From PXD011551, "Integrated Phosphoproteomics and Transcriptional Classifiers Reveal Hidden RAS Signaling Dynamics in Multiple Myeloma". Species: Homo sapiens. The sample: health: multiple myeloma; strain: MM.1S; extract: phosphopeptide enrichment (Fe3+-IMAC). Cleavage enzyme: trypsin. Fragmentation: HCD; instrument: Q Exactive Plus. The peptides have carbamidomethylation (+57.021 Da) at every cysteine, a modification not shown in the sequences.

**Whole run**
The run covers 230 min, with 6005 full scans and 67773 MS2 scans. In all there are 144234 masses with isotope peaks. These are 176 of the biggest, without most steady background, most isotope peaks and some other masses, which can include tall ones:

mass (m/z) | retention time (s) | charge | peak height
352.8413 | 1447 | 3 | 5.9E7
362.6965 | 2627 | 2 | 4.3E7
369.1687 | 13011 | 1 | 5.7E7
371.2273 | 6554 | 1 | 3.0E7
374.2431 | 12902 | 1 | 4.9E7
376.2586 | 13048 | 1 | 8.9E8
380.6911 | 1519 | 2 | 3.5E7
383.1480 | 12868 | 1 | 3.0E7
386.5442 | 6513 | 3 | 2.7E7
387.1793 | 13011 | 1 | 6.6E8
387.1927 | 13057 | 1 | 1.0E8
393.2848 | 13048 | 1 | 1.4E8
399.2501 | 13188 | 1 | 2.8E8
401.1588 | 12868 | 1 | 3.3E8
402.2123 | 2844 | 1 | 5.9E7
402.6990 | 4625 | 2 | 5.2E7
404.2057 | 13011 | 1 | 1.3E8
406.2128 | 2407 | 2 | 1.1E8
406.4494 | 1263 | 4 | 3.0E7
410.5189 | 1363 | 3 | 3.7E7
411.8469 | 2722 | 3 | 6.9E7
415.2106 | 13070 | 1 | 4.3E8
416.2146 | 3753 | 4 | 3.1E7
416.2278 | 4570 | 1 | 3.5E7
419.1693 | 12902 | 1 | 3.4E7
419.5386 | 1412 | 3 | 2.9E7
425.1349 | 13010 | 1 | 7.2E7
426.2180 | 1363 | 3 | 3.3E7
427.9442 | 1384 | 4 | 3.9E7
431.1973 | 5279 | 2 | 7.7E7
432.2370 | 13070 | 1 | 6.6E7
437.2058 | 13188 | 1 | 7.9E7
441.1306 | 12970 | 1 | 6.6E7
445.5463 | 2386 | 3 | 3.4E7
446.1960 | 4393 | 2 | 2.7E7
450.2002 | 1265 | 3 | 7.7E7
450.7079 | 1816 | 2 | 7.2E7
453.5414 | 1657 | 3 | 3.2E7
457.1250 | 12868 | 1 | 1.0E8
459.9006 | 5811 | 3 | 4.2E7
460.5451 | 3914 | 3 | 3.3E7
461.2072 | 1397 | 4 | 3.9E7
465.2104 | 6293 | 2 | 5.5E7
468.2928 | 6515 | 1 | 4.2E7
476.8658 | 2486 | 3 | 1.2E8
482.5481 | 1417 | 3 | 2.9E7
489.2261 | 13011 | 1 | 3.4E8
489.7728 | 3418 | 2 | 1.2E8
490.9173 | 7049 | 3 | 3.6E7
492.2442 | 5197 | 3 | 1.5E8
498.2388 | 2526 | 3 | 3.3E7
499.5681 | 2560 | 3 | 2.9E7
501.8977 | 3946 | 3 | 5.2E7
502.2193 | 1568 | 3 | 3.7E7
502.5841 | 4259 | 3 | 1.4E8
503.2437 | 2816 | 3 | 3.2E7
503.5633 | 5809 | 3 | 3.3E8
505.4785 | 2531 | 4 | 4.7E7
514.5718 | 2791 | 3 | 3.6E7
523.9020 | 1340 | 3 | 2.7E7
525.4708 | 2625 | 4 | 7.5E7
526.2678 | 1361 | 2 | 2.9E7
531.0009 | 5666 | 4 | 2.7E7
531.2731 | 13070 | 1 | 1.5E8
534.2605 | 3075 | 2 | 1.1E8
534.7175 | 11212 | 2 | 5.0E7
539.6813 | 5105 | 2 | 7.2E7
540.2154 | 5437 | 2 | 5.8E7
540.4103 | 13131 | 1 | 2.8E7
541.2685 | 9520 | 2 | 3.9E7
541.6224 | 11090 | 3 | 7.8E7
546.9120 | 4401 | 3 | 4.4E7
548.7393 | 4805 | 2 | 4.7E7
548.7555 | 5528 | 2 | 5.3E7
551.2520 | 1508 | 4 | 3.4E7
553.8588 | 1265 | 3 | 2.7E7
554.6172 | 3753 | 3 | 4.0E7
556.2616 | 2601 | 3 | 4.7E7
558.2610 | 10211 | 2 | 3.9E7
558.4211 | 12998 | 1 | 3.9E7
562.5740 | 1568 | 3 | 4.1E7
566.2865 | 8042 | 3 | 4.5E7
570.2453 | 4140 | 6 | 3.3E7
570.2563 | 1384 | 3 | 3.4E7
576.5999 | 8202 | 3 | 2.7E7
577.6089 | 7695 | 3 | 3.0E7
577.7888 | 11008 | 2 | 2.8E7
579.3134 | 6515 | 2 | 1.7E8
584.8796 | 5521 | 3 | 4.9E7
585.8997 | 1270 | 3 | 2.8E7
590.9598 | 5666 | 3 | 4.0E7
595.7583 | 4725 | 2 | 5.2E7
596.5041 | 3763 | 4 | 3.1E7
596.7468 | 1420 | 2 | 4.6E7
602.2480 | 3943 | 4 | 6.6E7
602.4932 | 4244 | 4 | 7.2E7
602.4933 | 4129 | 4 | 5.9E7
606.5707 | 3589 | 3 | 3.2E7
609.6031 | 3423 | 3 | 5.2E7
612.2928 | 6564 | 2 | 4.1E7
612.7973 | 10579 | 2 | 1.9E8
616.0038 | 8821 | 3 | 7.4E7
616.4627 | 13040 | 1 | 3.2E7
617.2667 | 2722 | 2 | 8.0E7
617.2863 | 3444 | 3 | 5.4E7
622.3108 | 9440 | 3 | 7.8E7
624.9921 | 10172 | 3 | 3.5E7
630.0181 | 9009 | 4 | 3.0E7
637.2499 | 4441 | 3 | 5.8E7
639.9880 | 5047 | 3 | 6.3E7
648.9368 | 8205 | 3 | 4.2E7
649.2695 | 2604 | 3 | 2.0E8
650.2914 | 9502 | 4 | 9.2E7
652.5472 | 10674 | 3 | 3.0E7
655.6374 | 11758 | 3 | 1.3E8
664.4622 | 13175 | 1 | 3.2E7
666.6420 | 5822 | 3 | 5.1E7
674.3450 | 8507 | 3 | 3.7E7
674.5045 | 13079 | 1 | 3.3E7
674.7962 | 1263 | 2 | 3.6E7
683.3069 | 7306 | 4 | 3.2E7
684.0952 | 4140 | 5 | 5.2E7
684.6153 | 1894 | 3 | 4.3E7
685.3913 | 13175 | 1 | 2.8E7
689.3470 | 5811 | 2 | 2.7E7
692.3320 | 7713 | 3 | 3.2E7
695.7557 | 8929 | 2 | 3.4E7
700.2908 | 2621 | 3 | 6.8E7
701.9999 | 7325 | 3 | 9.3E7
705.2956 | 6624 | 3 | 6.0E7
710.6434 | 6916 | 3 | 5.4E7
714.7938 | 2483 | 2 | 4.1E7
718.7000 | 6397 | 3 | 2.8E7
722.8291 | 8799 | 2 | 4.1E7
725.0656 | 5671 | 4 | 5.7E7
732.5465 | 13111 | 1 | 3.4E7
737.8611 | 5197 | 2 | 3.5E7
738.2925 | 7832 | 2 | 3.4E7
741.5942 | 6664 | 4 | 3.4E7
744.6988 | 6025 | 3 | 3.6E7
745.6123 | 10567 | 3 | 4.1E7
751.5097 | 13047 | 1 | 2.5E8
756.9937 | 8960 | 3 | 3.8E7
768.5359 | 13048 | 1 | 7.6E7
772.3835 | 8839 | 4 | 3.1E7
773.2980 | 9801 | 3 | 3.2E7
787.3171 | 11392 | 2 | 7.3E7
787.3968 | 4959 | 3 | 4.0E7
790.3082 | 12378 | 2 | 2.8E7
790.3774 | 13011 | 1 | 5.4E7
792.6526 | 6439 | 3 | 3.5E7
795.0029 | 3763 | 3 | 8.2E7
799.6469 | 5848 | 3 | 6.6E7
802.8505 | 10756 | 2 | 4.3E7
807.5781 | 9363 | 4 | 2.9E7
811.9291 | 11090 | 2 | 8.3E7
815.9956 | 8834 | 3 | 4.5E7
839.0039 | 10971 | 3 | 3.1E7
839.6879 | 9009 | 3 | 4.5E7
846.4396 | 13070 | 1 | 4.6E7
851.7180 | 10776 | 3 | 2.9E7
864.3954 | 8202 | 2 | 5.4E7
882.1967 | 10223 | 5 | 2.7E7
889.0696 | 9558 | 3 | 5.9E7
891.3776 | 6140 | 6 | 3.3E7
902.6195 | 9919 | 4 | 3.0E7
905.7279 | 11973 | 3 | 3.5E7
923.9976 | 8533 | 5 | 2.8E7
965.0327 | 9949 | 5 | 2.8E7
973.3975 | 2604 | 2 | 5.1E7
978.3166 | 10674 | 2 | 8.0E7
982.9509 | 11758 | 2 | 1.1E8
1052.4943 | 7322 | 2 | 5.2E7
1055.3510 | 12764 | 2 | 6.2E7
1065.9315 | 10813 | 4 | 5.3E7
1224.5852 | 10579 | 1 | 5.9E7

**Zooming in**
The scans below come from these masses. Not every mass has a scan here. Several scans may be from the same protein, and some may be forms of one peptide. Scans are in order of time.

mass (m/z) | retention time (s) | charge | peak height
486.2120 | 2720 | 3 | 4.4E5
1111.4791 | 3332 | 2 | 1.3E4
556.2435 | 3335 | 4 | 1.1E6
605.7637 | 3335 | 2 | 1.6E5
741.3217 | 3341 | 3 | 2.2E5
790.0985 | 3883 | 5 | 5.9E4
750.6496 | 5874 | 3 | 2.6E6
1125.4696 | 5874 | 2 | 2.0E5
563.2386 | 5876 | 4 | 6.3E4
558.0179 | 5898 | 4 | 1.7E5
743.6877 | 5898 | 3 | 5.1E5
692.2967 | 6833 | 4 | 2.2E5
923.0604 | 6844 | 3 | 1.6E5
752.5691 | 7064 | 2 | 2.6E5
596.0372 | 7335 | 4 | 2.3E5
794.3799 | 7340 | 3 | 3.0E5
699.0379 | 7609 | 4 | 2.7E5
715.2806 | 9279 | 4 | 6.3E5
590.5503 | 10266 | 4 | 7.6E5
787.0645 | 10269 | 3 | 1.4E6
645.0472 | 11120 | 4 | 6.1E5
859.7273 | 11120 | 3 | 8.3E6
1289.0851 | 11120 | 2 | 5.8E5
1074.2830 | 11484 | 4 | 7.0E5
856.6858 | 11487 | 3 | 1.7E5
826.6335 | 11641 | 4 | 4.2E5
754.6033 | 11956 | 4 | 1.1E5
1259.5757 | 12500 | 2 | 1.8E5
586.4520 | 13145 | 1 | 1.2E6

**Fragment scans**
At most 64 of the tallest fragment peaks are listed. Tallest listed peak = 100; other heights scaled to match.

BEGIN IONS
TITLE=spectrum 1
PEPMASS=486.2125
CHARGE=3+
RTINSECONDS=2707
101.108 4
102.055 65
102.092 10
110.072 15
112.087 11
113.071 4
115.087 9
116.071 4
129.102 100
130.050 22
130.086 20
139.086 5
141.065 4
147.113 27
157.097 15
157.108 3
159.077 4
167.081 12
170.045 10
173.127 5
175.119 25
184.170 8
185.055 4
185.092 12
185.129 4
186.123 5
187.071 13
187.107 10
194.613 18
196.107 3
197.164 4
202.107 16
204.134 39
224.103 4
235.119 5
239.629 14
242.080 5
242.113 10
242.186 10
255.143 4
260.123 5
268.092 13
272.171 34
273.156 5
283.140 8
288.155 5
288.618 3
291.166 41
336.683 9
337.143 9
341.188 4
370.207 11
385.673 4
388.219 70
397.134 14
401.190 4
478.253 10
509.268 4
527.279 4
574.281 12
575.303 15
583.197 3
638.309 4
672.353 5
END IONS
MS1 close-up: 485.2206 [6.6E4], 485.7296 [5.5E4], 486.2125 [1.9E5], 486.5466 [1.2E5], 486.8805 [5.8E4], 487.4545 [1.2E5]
Identified fragments:
- 147.113: y1
- 204.134: y2
- 291.166: y3
- 388.219: y4
- 194.613: y4^2+
- 574.281: y6
- 242.186: b2
- 129.102: y1-18
- 130.086: y1-17
- 186.123: y2-18
- 187.107: y2-17
- 273.156: y3-18
- 370.207: y4-18
- 527.279: b5-98
- 101.108: a1
- 224.103: int PSG-18
- 242.113: int PSG
- 102.055: imm. E
Peptide: KLTS[Phospho]DEEGEPSGK
ID confidence: 0.60
Next best: KLT[Phospho]SDEEGEPSGK, 0.35
The peaks do not settle the modification site.

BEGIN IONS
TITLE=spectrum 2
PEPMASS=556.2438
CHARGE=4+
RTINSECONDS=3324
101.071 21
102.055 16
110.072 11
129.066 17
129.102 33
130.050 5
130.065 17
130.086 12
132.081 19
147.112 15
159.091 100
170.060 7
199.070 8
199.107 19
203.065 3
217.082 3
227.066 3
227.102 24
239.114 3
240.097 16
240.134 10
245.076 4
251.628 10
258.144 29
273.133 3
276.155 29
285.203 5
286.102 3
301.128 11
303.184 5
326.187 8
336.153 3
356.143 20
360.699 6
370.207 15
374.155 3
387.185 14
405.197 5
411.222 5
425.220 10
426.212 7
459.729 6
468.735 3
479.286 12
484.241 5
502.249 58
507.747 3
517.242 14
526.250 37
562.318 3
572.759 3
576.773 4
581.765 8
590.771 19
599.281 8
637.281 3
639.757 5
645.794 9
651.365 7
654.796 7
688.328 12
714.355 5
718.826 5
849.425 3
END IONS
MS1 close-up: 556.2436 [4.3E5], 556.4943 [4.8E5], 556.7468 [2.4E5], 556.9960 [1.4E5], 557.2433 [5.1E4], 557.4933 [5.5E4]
Identified fragments:
- 147.112: y1
- 276.155: y2
- 405.197: y3
- 502.249: y4
- 251.628: y4^2+
- 688.328: y5
- 285.203: b2
- 479.286: b4
- 651.365: b6
- 326.187: b6^2+
- 639.757: b11^2+
- 129.102: y1-18
- 130.086: y1-17
- 258.144: y2-18
- 387.185: y3-18
- 484.241: y4-18
- 336.153: y5-17^2+
- 562.318: b5-18
- 360.699: b7-98^2+
- 849.425: b8-98
- 425.220: b8-98^2+
- 468.735: b9-98^2+
- 526.250: b10-98^2+
- 590.771: b11-98^2+
- 654.796: b12-98^2+
- 718.826: b13-98^2+
- 199.070: int ES-18
- 199.107: int PE-28
- 203.065: int SD
- 217.082: int ES
- 227.066: int DE-18
- 227.102: int PE
- 239.114: int HT
- 245.076: int DE
- 356.143: int PEE
- 101.071: imm. Q
- 102.055: imm. E
- 110.072: imm. H
- 159.091: imm. W
Peptide: KRGHTAS[Phospho]ESDEQQWPEEK
ID confidence: 0.95

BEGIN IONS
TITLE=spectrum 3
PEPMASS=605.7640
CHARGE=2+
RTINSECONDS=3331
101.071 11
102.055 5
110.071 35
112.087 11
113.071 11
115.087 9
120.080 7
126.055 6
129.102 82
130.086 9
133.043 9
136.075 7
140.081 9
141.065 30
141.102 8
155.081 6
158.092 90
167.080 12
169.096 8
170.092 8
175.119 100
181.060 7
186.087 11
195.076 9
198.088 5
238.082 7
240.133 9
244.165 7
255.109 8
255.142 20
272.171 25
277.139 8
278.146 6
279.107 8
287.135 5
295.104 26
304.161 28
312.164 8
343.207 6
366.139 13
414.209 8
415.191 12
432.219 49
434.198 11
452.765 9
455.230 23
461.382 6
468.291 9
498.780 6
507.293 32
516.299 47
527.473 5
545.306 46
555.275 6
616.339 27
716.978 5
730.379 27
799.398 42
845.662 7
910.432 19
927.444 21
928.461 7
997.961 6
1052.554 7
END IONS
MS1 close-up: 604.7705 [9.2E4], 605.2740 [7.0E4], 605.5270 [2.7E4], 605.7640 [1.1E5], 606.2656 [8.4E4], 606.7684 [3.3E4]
Identified fragments:
- 175.119: y1
- 304.161: y2
- 432.219: y3
- 545.306: y4
- 616.339: y5
- 730.379: y6
- 186.087: b2
- 287.135: y2-17
- 414.209: y3-18
- 415.191: y3-17
- 799.398: y7-98
- 158.092: a2
- 101.071: imm. Q
- 102.055: imm. E
- 112.087: imm. R-17
Peptide: NAQS[Phospho]NALQER
ID confidence: 0.99

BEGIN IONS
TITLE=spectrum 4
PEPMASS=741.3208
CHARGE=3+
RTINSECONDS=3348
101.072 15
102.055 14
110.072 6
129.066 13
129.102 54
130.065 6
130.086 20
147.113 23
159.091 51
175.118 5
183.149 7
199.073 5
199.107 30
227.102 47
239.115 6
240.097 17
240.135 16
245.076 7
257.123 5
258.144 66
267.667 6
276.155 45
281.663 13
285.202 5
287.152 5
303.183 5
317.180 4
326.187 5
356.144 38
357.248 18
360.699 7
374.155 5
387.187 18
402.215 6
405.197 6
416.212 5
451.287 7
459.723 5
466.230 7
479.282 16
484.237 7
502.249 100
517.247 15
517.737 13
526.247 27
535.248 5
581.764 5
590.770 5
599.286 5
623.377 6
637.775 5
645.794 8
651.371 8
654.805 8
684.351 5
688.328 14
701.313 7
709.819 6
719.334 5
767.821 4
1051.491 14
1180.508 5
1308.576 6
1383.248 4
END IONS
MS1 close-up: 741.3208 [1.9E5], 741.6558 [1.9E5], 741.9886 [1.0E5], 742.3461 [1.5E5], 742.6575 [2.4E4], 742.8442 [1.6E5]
The same neutral mass as scan 2, in a different charge state and at about the same time. Recurring here: scan 2's b4, b6, b6^2+, y1, y2, y3, y4 and y5.
Identified fragments:
- 147.113: y1
- 276.155: y2
- 405.197: y3
- 502.249: y4
- 688.328: y5
- 285.202: b2
- 479.282: b4
- 651.371: b6
- 326.187: b6^2+
- 767.821: b13^2+
- 129.102: y1-18
- 130.086: y1-17
- 258.144: y2-18
- 387.187: y3-18
- 484.237: y4-18
- 281.663: b5-18^2+
- 317.180: b6-18^2+
- 360.699: b7-98^2+
- 1051.491: b10-98
- 526.247: b10-98^2+
- 590.770: b11-98^2+
- 654.805: b12-98^2+
- 451.287: a4
- 199.107: int PE-28
- 227.102: int PE
- 239.115: int HT
- 245.076: int DE
- 257.123: int QQ
- 356.144: int PEE
- 101.072: imm. Q
- 102.055: imm. E
- 110.072: imm. H
- 159.091: imm. W
Peptide: KRGHTAS[Phospho]ESDEQQWPEEK
ID confidence: 0.60
Next best: KRGHT[Phospho]ASESDEQQWPEEK, 0.30; KRGHTASES[Phospho]DEQQWPEEK, 0.05
The peaks do not settle the modification site.

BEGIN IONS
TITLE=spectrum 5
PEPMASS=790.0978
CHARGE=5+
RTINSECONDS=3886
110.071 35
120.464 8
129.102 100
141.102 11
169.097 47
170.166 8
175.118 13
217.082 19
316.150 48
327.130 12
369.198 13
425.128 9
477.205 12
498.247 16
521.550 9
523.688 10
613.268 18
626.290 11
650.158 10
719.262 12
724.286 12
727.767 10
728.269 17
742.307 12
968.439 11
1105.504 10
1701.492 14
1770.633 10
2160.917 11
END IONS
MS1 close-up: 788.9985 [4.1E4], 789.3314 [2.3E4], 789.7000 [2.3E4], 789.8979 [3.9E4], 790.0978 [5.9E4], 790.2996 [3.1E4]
Identified fragments:
- 175.118: y1
- 369.198: y3
- 498.247: y4
- 613.268: y5
- 742.307: y6
- 217.082: b2
- 728.269: b13-98^2+
- 327.130: int PND
- 110.071: imm. H
Peptide: SEAS[Phospho]ERSDHEDN[Deamidated]DPSDVDQHSGSEAPNDDEDEGHR at M+1
ID confidence: 0.20
Next best: SEAS[Phospho]ERSDHEDNDPSDVDQHSGSEAPNDDEDEGHR at M+2, 0.15; SEASERS[Phospho]DHEDNDPSDVDQHSGSEAPNDDEDEGHR at M+2, 0.10; SEAS[Phospho]ERSDHEDNDPSDVDQHSGSEAPN[Deamidated]DDEDEGHR at M+1, 0.05

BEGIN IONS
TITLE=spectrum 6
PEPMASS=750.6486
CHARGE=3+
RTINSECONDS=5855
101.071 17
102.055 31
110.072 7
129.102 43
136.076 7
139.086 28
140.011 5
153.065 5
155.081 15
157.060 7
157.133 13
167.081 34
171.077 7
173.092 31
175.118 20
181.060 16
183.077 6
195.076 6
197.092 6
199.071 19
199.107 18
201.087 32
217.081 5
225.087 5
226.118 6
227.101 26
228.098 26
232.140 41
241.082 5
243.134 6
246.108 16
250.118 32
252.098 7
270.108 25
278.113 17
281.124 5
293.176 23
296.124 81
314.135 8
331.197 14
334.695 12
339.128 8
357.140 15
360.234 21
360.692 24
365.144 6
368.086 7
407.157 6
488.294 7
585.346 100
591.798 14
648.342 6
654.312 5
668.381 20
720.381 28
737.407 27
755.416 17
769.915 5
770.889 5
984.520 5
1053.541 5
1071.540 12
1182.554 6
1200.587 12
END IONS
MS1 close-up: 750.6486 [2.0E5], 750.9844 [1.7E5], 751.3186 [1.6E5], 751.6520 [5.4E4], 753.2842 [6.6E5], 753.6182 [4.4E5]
Identified fragments:
- 175.118: y1
- 232.140: y2
- 360.234: y3
- 488.294: y4
- 585.346: y5
- 293.176: y5^2+
- 201.087: b2
- 368.086: b3
- 668.381: y6-98
- 334.695: y6-98^2+
- 755.416: y7-98
- 984.520: y9-98
- 1071.540: y10-98
- 1200.587: y11-98
- 183.077: b2-18
- 270.108: b3-98
- 173.092: a2
- 228.098: int SSA-18
- 246.108: int SSA
- 296.124: int PES-18
- 314.135: int PES
- 101.071: imm. Q
- 102.055: imm. E
Peptide: AES[Phospho]PESSAIESTQST[Phospho]PQKGR
ID confidence: 0.85
Next best: AESPES[Phospho]SAIESTQST[Phospho]PQKGR, 0.05; AESPESS[Phospho]AIESTQST[Phospho]PQKGR, 0.05
The peaks do not settle the modification site.

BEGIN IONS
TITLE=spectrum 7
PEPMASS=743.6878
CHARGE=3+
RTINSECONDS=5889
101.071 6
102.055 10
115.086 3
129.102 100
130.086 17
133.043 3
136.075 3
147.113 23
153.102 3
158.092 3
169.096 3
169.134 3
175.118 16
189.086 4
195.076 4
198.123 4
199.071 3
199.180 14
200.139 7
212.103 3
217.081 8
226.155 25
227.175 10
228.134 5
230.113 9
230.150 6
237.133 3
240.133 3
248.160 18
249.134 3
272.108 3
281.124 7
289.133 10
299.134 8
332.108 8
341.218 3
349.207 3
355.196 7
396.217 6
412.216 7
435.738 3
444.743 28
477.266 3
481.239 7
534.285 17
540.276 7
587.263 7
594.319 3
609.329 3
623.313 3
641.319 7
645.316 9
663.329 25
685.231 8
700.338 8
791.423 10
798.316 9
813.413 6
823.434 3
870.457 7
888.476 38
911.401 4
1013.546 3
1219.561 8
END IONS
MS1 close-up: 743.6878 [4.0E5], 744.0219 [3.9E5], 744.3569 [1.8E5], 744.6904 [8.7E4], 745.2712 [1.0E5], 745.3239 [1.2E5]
Identified fragments:
- 147.113: y1
- 248.160: y2
- 349.207: y3
- 477.266: y5
- 534.285: y6
- 663.329: y7
- 791.423: y8
- 396.217: y8^2+
- 888.476: y9
- 444.743: y9^2+
- 289.133: b2
- 685.231: b5
- 798.316: b6
- 911.401: b7
- 129.102: y1-18
- 130.086: y1-17
- 230.150: y2-18
- 645.316: y7-18
- 870.457: y9-18
- 435.738: y9-18^2+
- 272.108: b2-17
- 587.263: b5-98
- 700.338: b6-98
- 189.086: int SE-28
- 199.071: int SE-18
- 199.180: int LL-28
- 212.103: int TQ-18
- 217.081: int SE
- 226.155: int PK
- 227.175: int LL
- 230.113: int TQ
- 332.108: int SED
- 355.196: int PKE
- 412.216: int PKEG
- 540.276: int PKEGGA
- 101.071: imm. Q
- 102.055: imm. E
- 133.043: imm. C(cam)
Peptide: KCS[Phospho]TQLLVSEDPKEGGATTK
ID confidence: 0.75
Next best: KCST[Phospho]QLLVSEDPKEGGATTK, 0.20
The peaks do not settle the modification site.

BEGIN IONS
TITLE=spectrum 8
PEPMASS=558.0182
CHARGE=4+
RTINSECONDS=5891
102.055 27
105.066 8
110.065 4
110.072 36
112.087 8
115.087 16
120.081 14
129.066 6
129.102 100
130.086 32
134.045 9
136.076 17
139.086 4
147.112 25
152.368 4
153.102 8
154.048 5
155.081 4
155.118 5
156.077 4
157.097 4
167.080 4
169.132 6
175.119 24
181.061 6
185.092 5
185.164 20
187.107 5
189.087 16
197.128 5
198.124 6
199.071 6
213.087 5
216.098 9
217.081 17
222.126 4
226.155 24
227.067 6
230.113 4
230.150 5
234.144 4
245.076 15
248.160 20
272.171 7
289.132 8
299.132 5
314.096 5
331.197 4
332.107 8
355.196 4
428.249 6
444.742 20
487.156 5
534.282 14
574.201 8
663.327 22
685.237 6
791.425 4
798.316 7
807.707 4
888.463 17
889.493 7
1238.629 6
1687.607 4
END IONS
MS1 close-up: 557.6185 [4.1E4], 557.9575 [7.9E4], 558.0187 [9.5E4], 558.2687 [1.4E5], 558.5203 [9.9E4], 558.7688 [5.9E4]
Identified fragments:
- 147.112: y1
- 248.160: y2
- 534.282: y6
- 663.327: y7
- 791.425: y8
- 888.463: y9
- 444.742: y9^2+
- 289.132: b2
- 685.237: b5
- 798.316: b6
- 129.102: y1-18
- 130.086: y1-17
- 230.150: y2-18
- 331.197: y3-18
- 230.113: int GAT
- 314.096: int SED-18
- 332.107: int SED
- 355.196: int PKE
- 102.055: imm. E
Peptide: KCS[Phospho]TQLLVSEDPKEGGATTK
ID confidence: 0.65
Next best: KCST[Phospho]QLLVSEDPKEGGATTK, 0.25
The peaks do not settle the modification site.

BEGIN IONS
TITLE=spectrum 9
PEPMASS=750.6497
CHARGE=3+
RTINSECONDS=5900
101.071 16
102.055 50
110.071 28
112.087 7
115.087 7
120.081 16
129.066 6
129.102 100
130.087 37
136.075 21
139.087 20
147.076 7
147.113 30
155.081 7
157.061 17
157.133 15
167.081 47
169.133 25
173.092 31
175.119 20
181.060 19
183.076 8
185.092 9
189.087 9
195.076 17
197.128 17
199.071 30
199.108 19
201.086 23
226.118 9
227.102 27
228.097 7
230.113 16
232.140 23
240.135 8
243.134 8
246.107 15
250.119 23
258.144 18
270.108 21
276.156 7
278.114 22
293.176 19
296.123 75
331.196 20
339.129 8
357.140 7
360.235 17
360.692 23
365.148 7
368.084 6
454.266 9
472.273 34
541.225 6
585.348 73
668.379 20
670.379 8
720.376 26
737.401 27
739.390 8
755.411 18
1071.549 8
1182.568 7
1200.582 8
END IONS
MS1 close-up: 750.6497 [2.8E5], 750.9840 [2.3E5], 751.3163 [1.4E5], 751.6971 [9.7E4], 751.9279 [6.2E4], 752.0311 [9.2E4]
The same precursor as scan 6. The peaks in common include scan 6's b2, b3, y1, y2, y3, y5 and y5^2+.
Identified fragments:
- 175.119: y1
- 232.140: y2
- 360.235: y3
- 585.348: y5
- 293.176: y5^2+
- 201.086: b2
- 368.084: b3
- 668.379: y6-98
- 755.411: y7-98
- 1071.549: y10-98
- 183.076: b2-18
- 270.108: b3-98
- 173.092: a2
- 228.097: int SSA-18
- 246.107: int SSA
- 101.071: imm. Q
- 102.055: imm. E
- 112.087: imm. R-17
Peptide: AES[Phospho]PESSAIESTQST[Phospho]PQKGR
ID confidence: 0.80
Next best: AES[Phospho]PESSAIESTQS[Phospho]TPQKGR, 0.10
The peaks do not settle the modification site.

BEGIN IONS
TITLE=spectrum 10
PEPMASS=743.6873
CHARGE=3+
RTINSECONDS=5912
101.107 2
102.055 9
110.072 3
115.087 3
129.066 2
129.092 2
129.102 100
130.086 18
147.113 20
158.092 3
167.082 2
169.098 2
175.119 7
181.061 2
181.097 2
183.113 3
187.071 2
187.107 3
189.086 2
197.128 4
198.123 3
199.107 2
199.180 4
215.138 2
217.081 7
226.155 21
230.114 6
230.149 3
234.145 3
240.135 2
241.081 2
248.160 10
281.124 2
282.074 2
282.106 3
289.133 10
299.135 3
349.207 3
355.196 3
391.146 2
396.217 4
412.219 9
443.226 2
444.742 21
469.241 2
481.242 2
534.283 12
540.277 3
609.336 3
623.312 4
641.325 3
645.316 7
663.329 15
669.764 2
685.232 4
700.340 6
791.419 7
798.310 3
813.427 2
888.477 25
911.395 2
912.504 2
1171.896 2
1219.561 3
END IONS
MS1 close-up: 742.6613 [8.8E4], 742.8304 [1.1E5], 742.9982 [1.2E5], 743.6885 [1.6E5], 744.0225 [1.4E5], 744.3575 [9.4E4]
Identified fragments:
- 147.113: y1
- 248.160: y2
- 349.207: y3
- 534.283: y6
- 663.329: y7
- 791.419: y8
- 396.217: y8^2+
- 888.477: y9
- 444.742: y9^2+
- 1219.561: y12
- 289.133: b2
- 685.232: b5
- 798.310: b6
- 911.395: b7
- 129.102: y1-18
- 130.086: y1-17
- 230.149: y2-18
- 645.316: y7-18
- 700.340: b6-98
- 391.146: b6-17^2+
- 813.427: b7-98
- 912.504: b8-98
- 101.107: a1
- 129.066: int GA
- 169.098: int VS-18
- 187.071: int EG
- 187.107: int VS
- 189.086: int SE-28
- 217.081: int SE
- 226.155: int PK
- 230.114: int TQ
- 355.196: int PKE
- 412.219: int PKEG
- 469.241: int PKEGG
- 540.277: int PKEGGA
- 102.055: imm. E
Peptide: KCS[Phospho]TQLLVSEDPKEGGATTK
ID confidence: 0.75
Next best: KCST[Phospho]QLLVSEDPKEGGATTK, 0.20
The peaks do not settle the modification site.

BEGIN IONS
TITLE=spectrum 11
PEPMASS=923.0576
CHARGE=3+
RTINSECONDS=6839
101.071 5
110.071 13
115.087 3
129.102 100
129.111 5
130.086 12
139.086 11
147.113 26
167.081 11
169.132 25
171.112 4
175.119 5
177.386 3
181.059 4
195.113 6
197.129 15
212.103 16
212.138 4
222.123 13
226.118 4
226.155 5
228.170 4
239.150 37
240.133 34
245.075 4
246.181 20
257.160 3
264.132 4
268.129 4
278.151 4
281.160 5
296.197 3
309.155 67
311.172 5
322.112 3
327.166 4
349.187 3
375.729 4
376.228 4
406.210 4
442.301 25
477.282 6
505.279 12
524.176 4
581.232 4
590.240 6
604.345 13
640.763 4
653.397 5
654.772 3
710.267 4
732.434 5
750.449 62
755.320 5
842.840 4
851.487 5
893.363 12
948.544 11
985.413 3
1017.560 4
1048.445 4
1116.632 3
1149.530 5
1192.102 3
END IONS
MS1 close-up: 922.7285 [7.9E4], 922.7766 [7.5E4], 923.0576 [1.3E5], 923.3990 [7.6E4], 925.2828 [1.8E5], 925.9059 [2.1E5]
Identified fragments:
- 147.113: y1
- 246.181: y2
- 442.301: y4
- 653.397: y6
- 750.449: y7
- 375.729: y7^2+
- 851.487: y8
- 948.544: y9
- 257.160: b2
- 129.102: y1-18
- 130.086: y1-17
- 228.170: y2-18
- 1017.560: y10-98
- 1116.632: y11-98
- 239.150: b2-18
- 240.133: b2-17
- 327.166: b3-17
- 264.132: b5-98^2+
- 101.071: a1
- 296.197: int PVV
- 309.155: int PPN
- 311.172: int NPV
- 406.210: int PPNP
- 505.279: int PPNPV
- 604.345: int PPNPVV
- 110.071: imm. H
- 376.228: y7^2+ iso1
Peptide: QKSNS[Phospho]QSDSHDEEVS[Phospho]PTPPNPVVK at M+1
ID confidence: 0.40
Next best: QKSNSQS[Phospho]DSHDEEVS[Phospho]PTPPNPVVK at M+1, 0.15; QKSNSQSDS[Phospho]HDEEVS[Phospho]PTPPNPVVK at M+1, 0.15; QKS[Phospho]NSQSDSHDEEVS[Phospho]PTPPNPVVK at M+1, 0.10
The peaks do not settle the modification site.

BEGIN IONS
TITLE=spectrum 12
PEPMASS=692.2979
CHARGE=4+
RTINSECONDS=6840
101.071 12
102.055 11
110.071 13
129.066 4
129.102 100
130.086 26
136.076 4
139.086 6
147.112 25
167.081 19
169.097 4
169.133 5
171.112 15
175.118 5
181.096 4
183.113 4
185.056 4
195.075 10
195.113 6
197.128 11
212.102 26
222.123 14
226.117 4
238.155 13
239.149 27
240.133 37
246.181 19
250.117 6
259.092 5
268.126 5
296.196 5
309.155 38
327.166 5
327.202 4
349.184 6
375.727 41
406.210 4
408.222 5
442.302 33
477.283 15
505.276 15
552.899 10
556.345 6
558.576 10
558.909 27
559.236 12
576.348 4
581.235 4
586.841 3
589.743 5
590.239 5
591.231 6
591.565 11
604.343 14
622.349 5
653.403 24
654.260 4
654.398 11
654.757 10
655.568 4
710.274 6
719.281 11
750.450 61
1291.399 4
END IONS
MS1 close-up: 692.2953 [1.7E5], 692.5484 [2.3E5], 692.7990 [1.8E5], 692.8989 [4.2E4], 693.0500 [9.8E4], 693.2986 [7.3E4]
Identified fragments:
- 147.112: y1
- 246.181: y2
- 442.302: y4
- 556.345: y5
- 653.403: y6
- 327.202: y6^2+
- 750.450: y7
- 375.727: y7^2+
- 129.102: y1-18
- 130.086: y1-17
- 589.743: y10-17^2+
- 239.149: b2-18
- 240.133: b2-17
- 327.166: b3-17
- 101.071: a1
- 296.196: int PVV
- 309.155: int PPN
- 406.210: int PPNP
- 408.222: int PNPV
- 505.276: int PPNPV
- 604.343: int PPNPVV
- 102.055: imm. E
- 110.071: imm. H
- 590.239: y10-17^2+ iso1
Peptide: QKSNSQSDSHDEEVS[Phospho]PT[Phospho]PPNPVVK
ID confidence: 0.20
Next best: QKSNS[Phospho]QSDSHDEEVS[Phospho]PTPPNPVVK, 0.20; QKSNSQS[Phospho]DSHDEEVS[Phospho]PTPPNPVVK, 0.15; QKSNSQSDS[Phospho]HDEEVS[Phospho]PTPPNPVVK, 0.10
The peaks do not settle the modification site.

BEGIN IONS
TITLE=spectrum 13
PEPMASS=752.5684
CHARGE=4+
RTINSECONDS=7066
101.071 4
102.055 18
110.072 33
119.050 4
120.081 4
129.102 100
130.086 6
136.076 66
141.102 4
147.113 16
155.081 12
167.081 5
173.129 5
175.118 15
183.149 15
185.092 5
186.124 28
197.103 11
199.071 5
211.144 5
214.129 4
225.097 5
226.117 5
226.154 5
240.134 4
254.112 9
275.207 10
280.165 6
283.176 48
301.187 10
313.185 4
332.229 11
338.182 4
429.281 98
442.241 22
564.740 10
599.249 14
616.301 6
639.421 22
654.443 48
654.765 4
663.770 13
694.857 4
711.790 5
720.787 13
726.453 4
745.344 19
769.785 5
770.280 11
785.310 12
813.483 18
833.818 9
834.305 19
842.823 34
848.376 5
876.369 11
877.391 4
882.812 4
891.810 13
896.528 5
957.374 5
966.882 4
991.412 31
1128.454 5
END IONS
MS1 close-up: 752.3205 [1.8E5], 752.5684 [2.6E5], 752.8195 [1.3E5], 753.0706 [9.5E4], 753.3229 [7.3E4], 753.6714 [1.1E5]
Identified fragments:
- 147.113: y1
- 275.207: y2
- 332.229: y3
- 429.281: y4
- 639.421: y6
- 726.453: y7
- 813.483: y8
- 214.129: b2
- 442.241: b4
- 616.301: b6
- 745.344: b7
- 991.412: b9
- 564.740: b10^2+
- 769.785: b13^2+
- 834.305: b14^2+
- 891.810: b15^2+
- 129.102: y1-18
- 130.086: y1-17
- 197.103: b2-17
- 599.249: b11-98^2+
- 663.770: b12-98^2+
- 720.787: b13-98^2+
- 785.310: b14-98^2+
- 842.823: b15-98^2+
- 882.812: b15-18^2+
- 155.081: int PG
- 167.081: int SP-18
- 183.149: int PL-28
- 185.092: int SP
- 186.124: int GK
- 211.144: int PL
- 283.176: int PGK
- 102.055: imm. E
- 110.072: imm. H
- 136.076: imm. Y
- 770.280: b13^2+ iso1
Peptide: GRLDSSEMDHS[Phospho]ENEDYTM[Oxidation]SSPLPGKK at M+1
ID confidence: 0.99

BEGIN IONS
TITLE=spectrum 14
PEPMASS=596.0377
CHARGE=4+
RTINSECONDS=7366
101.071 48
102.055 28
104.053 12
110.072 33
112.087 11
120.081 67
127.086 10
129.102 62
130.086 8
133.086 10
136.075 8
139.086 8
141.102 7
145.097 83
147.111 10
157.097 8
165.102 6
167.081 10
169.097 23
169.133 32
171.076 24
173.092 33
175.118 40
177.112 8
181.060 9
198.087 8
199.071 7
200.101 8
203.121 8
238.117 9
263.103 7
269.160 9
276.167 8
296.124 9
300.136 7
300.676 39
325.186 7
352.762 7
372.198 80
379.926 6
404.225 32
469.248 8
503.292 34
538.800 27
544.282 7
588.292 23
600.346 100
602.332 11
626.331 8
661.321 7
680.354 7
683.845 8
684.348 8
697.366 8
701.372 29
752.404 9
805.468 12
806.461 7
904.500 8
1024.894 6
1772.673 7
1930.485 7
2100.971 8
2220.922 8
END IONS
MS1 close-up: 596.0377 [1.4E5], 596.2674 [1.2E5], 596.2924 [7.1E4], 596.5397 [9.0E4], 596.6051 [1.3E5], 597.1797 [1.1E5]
Identified fragments:
- 175.118: y1
- 276.167: y2
- 404.225: y3
- 503.292: y4
- 600.346: y5
- 300.676: y5^2+
- 372.198: b3
- 469.248: b4
- 680.354: b7
- 626.331: b13-98^2+
- 683.845: b14-98^2+
- 325.186: int PVQ
- 101.071: imm. Q
- 102.055: imm. E
- 112.087: imm. R-17
- 120.081: imm. F
- 684.348: b14-98^2+ iso1
Peptide: RTNPPGGKGS[Phospho]GIFDESTPVQTR
ID confidence: 0.85

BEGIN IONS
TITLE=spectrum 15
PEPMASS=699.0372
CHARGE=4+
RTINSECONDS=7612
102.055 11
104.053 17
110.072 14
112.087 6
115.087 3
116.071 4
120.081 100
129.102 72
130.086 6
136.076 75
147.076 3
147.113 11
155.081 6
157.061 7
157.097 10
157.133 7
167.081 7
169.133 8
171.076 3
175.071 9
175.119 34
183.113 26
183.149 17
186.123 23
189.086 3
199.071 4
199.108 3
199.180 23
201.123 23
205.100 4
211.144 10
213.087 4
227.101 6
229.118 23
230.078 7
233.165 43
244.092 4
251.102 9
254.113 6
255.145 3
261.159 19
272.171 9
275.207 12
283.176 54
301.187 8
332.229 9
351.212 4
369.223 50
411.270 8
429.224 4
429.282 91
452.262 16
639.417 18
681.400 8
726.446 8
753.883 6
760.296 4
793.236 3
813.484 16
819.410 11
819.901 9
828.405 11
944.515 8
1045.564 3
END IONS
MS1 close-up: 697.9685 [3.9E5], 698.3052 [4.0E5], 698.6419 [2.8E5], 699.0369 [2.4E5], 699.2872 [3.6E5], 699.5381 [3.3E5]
Identified fragments:
- 147.113: y1
- 275.207: y2
- 332.229: y3
- 429.282: y4
- 639.417: y6
- 726.446: y7
- 813.484: y8
- 944.515: y9
- 1045.564: y10
- 229.118: b2
- 129.102: y1-18
- 130.086: y1-17
- 411.270: y4-18
- 201.123: a2
- 283.176: int PGK
- 102.055: imm. E
- 104.053: imm. M
- 110.072: imm. H
- 136.076: imm. Y
Peptide: LDSS[Phospho]EM[Oxidation]DHSENEDYTMSSPLPGKK
ID confidence: 0.25
Next best: LDSSEM[Oxidation]DHS[Phospho]ENEDYTMSSPLPGKK, 0.25; LDS[Phospho]SEM[Oxidation]DHSENEDYTMSSPLPGKK, 0.25; LDSSEM[Oxidation]DHSENEDY[Phospho]TMSSPLPGKK, 0.10
The peaks do not settle the modification site.

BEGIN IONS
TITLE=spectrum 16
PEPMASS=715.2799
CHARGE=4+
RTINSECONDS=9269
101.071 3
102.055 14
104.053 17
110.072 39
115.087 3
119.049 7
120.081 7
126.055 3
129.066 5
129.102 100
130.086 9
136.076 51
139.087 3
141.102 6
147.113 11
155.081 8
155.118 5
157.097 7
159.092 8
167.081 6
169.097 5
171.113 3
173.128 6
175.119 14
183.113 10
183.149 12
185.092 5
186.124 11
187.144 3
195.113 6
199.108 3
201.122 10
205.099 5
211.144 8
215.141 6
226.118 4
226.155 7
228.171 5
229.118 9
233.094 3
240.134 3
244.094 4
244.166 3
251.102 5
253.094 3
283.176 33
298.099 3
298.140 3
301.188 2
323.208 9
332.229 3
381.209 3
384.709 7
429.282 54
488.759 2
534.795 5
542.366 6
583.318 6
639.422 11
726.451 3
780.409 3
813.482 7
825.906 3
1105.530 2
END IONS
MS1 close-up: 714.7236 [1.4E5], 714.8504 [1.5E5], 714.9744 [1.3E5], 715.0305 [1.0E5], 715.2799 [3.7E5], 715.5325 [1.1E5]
Identified fragments:
- 147.113: y1
- 332.229: y3
- 429.282: y4
- 542.366: y5
- 639.422: y6
- 726.451: y7
- 813.482: y8
- 229.118: b2
- 129.102: y1-18
- 130.086: y1-17
- 298.140: b3-98
- 201.122: a2
- 283.176: int PGK
- 102.055: imm. E
- 104.053: imm. M
- 110.072: imm. H
- 136.076: imm. Y
Peptide: LDS[Phospho]SEMDHSENEDY[Phospho]TMSSPLPGKK at M+1
ID confidence: 0.15
Next best: LDS[Phospho]SEMDHSENEDYT[Phospho]MSSPLPGKK at M+1, 0.10; LDS[Phospho]SEMDHS[Phospho]ENEDYTMSSPLPGKK at M+1, 0.10; LDSSEMDHS[Phospho]ENEDY[Phospho]TMSSPLPGKK at M+1, 0.10
The peaks do not settle the modification site.

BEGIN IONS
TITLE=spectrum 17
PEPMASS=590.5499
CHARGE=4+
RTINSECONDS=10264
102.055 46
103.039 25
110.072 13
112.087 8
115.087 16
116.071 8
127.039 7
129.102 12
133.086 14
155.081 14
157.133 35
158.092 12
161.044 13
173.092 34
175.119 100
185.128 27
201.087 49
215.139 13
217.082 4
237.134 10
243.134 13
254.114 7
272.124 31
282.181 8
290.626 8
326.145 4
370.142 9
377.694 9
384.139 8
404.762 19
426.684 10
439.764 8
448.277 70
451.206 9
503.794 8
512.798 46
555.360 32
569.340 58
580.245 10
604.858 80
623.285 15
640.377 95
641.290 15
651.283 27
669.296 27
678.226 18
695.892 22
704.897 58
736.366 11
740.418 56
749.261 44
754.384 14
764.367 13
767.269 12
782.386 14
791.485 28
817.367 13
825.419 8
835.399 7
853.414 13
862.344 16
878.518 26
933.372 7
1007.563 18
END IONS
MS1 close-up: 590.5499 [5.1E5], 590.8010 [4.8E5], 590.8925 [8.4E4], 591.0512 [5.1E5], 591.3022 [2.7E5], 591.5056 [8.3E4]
Identified fragments:
- 175.119: y1
- 555.360: y5
- 404.762: y7^2+
- 448.277: y8^2+
- 512.798: y9^2+
- 569.340: y10^2+
- 604.858: y11^2+
- 640.377: y12^2+
- 704.897: y13^2+
- 740.418: y14^2+
- 767.269: b6
- 384.139: b6^2+
- 158.092: y1-17
- 791.485: y7-17
- 878.518: y8-17
- 439.764: y8-17^2+
- 1007.563: y9-17
- 503.794: y9-18^2+
- 695.892: y13-18^2+
- 678.226: b5-18
- 669.296: b6-98
- 749.261: b6-18
- 782.386: b7-98
- 862.344: b7-18
- 853.414: b8-98
- 102.055: a1
- 157.133: int AL-28
- 173.092: int EA-28
- 185.128: int AL
- 201.087: int EA
- 215.139: int LE-28
- 217.082: int ES
- 243.134: int LE
- 254.114: int AEA-18
- 272.124: int AEA
- 282.181: int PAL
- 112.087: imm. R-17
Peptide: ENS[Phospho]REALAEAALESPRPALVR
ID confidence: 0.99

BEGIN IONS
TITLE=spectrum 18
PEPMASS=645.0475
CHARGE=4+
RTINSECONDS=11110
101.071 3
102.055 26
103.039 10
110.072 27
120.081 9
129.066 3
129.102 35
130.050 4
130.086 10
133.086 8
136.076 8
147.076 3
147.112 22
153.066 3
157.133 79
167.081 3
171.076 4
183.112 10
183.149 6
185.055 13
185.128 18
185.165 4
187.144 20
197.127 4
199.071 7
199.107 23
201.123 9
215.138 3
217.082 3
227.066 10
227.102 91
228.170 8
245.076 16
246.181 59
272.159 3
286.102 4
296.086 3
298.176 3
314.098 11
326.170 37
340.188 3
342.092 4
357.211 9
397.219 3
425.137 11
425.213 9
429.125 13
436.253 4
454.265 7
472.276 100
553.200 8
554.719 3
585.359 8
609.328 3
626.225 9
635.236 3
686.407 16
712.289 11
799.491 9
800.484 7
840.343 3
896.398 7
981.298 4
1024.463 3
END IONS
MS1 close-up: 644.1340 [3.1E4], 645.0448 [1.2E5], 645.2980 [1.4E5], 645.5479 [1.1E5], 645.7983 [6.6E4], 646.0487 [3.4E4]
Identified fragments:
- 147.112: y1
- 246.181: y2
- 585.359: y5
- 686.407: y6
- 799.491: y7
- 185.128: b2
- 272.159: b3
- 472.276: b5
- 609.328: b6
- 1024.463: b10
- 129.102: y1-18
- 130.086: y1-17
- 228.170: y2-18
- 357.211: y3-18
- 454.265: b5-18
- 157.133: a2
- 183.112: int LS-18
- 187.144: int LT-28
- 197.127: int LT-18
- 199.107: int PE-28
- 201.123: int LS
- 215.138: int LT
- 217.082: int ED-28
- 227.066: int ED-18
- 227.102: int PE
- 245.076: int ED
- 326.170: int PEV
- 340.188: int IPE
- 425.213: int SSLH
- 101.071: imm. Q
- 102.055: imm. E
- 110.072: imm. H
Peptide: ALSSLHGDDQDS[Phospho]EDEVLTIPEVK
ID confidence: 0.98

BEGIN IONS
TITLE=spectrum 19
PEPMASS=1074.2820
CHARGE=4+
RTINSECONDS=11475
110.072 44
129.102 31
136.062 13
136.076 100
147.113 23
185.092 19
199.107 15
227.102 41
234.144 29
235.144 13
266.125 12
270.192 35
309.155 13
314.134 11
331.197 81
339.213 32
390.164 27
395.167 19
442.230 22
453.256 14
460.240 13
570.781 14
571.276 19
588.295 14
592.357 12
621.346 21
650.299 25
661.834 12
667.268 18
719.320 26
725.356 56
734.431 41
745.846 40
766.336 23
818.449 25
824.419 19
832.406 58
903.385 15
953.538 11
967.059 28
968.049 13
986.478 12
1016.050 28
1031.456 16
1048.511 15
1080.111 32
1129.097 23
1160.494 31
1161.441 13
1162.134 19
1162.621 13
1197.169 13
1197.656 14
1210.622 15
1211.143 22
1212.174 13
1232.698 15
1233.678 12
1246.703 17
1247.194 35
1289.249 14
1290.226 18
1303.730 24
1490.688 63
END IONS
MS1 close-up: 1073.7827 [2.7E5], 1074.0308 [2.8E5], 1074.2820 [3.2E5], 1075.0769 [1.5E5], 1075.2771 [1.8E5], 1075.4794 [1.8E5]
Identified fragments: none
Peptide: unknown

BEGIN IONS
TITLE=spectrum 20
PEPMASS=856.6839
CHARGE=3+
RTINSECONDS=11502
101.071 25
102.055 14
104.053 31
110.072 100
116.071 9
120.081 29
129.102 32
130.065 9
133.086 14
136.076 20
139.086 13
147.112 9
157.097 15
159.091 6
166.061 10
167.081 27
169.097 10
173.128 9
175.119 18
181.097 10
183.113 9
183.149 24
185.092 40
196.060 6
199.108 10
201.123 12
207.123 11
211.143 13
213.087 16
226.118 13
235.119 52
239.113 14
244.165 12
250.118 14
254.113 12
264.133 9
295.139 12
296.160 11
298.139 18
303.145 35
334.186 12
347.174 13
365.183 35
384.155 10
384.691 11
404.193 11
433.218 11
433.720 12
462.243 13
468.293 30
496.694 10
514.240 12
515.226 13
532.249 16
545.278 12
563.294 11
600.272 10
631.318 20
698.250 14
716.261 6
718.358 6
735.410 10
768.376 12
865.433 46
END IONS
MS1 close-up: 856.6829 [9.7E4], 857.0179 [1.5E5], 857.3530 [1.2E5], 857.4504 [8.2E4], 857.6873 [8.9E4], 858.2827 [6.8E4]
Identified fragments:
- 303.145: y2
- 404.193: y3
- 532.249: y4
- 631.318: y5
- 768.376: y6
- 384.691: y6^2+
- 865.433: y7
- 433.218: y7^2+
- 201.123: b2
- 514.240: y4-18
- 515.226: y4-17
- 183.113: b2-18
- 298.139: b3-18
- 173.128: a2
- 296.160: int PPT
- 334.186: int PHV
- 462.243: int PHVQ
- 563.294: int PHVQT
- 101.071: imm. Q
- 104.053: imm. M
- 110.072: imm. H
- 120.081: imm. F
- 433.720: y7^2+ iso1
Peptide: LSDPPTS[Phospho]PSS[Phospho]PSQMMPHVQTHF
ID confidence: 0.35
Next best: LSDPPTSPS[Phospho]S[Phospho]PSQMMPHVQTHF, 0.10; LSDPPTS[Phospho]PS[Phospho]SPSQMMPHVQTHF, 0.10; LSDPPTSPSS[Phospho]PS[Phospho]QMMPHVQTHF, 0.10
The peaks do not settle the modification site.

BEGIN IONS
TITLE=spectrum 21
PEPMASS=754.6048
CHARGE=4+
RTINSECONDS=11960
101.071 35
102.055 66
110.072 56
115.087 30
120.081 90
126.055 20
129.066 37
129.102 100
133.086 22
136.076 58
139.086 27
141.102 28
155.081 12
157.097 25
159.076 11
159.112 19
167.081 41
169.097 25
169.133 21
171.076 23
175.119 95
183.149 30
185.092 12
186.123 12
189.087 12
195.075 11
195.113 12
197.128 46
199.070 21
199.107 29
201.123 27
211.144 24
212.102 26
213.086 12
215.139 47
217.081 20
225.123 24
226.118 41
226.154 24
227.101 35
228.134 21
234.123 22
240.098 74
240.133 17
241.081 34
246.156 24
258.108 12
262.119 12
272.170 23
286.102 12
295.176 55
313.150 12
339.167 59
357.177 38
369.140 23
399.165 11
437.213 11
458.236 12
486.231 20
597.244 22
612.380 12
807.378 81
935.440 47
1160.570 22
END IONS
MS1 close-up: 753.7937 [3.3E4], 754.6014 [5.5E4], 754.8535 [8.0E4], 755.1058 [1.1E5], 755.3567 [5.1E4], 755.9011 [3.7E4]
Identified fragments:
- 175.119: y1
- 437.213: y3
- 597.244: y4
- 807.378: y6
- 935.440: y7
- 357.177: b3
- 225.123: b2-18
- 339.167: b3-18
- 486.231: b4-18
- 102.055: a1
- 215.139: a2
- 101.071: imm. Q
- 120.081: imm. F
Peptide: ELNFVTDS[Phospho]VEQELPSSPKQPICFDR
ID confidence: 0.30
Next best: ELNFVTDSVEQELPSS[Phospho]PKQPICFDR, 0.25; ELNFVTDSVEQELPS[Phospho]SPKQPICFDR, 0.20; ELNFVT[Phospho]DSVEQELPSSPKQPICFDR, 0.15
The peaks do not settle the modification site.

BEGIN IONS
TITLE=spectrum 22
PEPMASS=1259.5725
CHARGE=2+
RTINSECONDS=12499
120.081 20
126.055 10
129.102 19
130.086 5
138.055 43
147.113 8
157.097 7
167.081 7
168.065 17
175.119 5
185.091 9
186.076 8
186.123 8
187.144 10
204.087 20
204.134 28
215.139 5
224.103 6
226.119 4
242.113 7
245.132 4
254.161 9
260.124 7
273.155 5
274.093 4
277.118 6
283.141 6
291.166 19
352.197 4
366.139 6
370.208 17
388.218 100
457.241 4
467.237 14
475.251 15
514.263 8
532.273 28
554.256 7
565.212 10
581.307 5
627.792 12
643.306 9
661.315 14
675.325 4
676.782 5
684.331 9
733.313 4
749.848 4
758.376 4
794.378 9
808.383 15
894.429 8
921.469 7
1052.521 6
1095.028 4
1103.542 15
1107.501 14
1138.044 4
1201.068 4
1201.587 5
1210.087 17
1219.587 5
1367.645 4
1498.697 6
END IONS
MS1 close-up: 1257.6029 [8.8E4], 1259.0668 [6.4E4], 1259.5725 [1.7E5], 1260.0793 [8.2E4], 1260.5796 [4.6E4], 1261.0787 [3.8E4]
Identified fragments: none
Peptide: unidentified

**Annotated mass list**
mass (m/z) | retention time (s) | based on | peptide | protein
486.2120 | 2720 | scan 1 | KLTS[Phospho]DEEGEPSGK (site uncertain) | LEO1
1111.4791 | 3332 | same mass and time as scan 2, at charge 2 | KRGHTAS[Phospho]ESDEQQWPEEK | PDS5B
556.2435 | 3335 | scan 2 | KRGHTAS[Phospho]ESDEQQWPEEK | PDS5B
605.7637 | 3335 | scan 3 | NAQS[Phospho]NALQER | IGF2R
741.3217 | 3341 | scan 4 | KRGHTAS[Phospho]ESDEQQWPEEK (site uncertain) | PDS5B
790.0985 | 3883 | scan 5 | SEAS[Phospho]ERSDHEDN[Deamidated]DPSDVDQHSGSEAPNDDEDEGHR at M+1 (only a guess) | LEO1, if the peptide is right
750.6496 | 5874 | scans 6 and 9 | AES[Phospho]PESSAIESTQST[Phospho]PQKGR (site uncertain) | PDS5B
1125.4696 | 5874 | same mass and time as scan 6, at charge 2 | AES[Phospho]PESSAIESTQST[Phospho]PQKGR (site uncertain) | PDS5B
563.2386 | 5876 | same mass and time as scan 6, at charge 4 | AES[Phospho]PESSAIESTQST[Phospho]PQKGR (site uncertain) | PDS5B
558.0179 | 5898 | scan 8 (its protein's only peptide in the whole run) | KCS[Phospho]TQLLVSEDPKEGGATTK (site uncertain) | CNST (rests on one peptide)
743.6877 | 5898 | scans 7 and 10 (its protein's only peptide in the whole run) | KCS[Phospho]TQLLVSEDPKEGGATTK (site uncertain) | CNST (rests on one peptide)
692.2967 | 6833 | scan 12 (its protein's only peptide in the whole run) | QKSNSQSDSHDEEVS[Phospho]PT[Phospho]PPNPVVK (only a guess) | PRKAR1B, if the peptide is right (rests on one peptide)
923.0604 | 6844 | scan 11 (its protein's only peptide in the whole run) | QKSNS[Phospho]QSDSHDEEVS[Phospho]PTPPNPVVK at M+1 (site uncertain) | PRKAR1B (rests on one peptide)
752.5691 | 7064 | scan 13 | GRLDSSEMDHS[Phospho]ENEDYTM[Oxidation]SSPLPGKK at M+1 | PDS5B
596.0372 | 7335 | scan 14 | RTNPPGGKGS[Phospho]GIFDESTPVQTR | JPT2
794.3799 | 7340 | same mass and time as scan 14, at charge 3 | RTNPPGGKGS[Phospho]GIFDESTPVQTR | JPT2
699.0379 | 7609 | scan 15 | LDSS[Phospho]EM[Oxidation]DHSENEDYTMSSPLPGKK (site uncertain) | PDS5B
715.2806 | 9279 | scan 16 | LDS[Phospho]SEMDHSENEDY[Phospho]TMSSPLPGKK at M+1 (only a guess) | PDS5B, if the peptide is right
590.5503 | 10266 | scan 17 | ENS[Phospho]REALAEAALESPRPALVR | NHERF1
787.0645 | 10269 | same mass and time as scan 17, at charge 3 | ENS[Phospho]REALAEAALESPRPALVR | NHERF1
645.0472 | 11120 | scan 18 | ALSSLHGDDQDS[Phospho]EDEVLTIPEVK | IGF2R
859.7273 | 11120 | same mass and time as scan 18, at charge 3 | ALSSLHGDDQDS[Phospho]EDEVLTIPEVK | IGF2R
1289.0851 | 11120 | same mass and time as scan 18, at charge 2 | ALSSLHGDDQDS[Phospho]EDEVLTIPEVK | IGF2R
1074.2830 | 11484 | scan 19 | no label | -
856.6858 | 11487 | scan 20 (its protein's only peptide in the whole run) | LSDPPTS[Phospho]PSS[Phospho]PSQMMPHVQTHF (only a guess) | MTM1, if the peptide is right (rests on one peptide)
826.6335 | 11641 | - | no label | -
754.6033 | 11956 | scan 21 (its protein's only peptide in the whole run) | ELNFVTDS[Phospho]VEQELPSSPKQPICFDR (site uncertain) | CEP76 (rests on one peptide)
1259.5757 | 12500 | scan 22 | no label | -
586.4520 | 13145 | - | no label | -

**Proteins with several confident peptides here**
- Scans 2, 4, 6, 9, 13 and 15: 4 peptides of Sister chromatid cohesion protein PDS5 homolog B (PDS5B, Q9NTI5). These scans cover residues 1172-1197, 1251-1268 and 1356-1375 of its 1447 residues. Scan 16 may belong here too.
- Scans 3 and 18: 2 peptides of Cation-independent mannose-6-phosphate receptor (IGF2R, P11717). These scans cover residues 2398-2420 and 2437-2446 of its 2491 residues.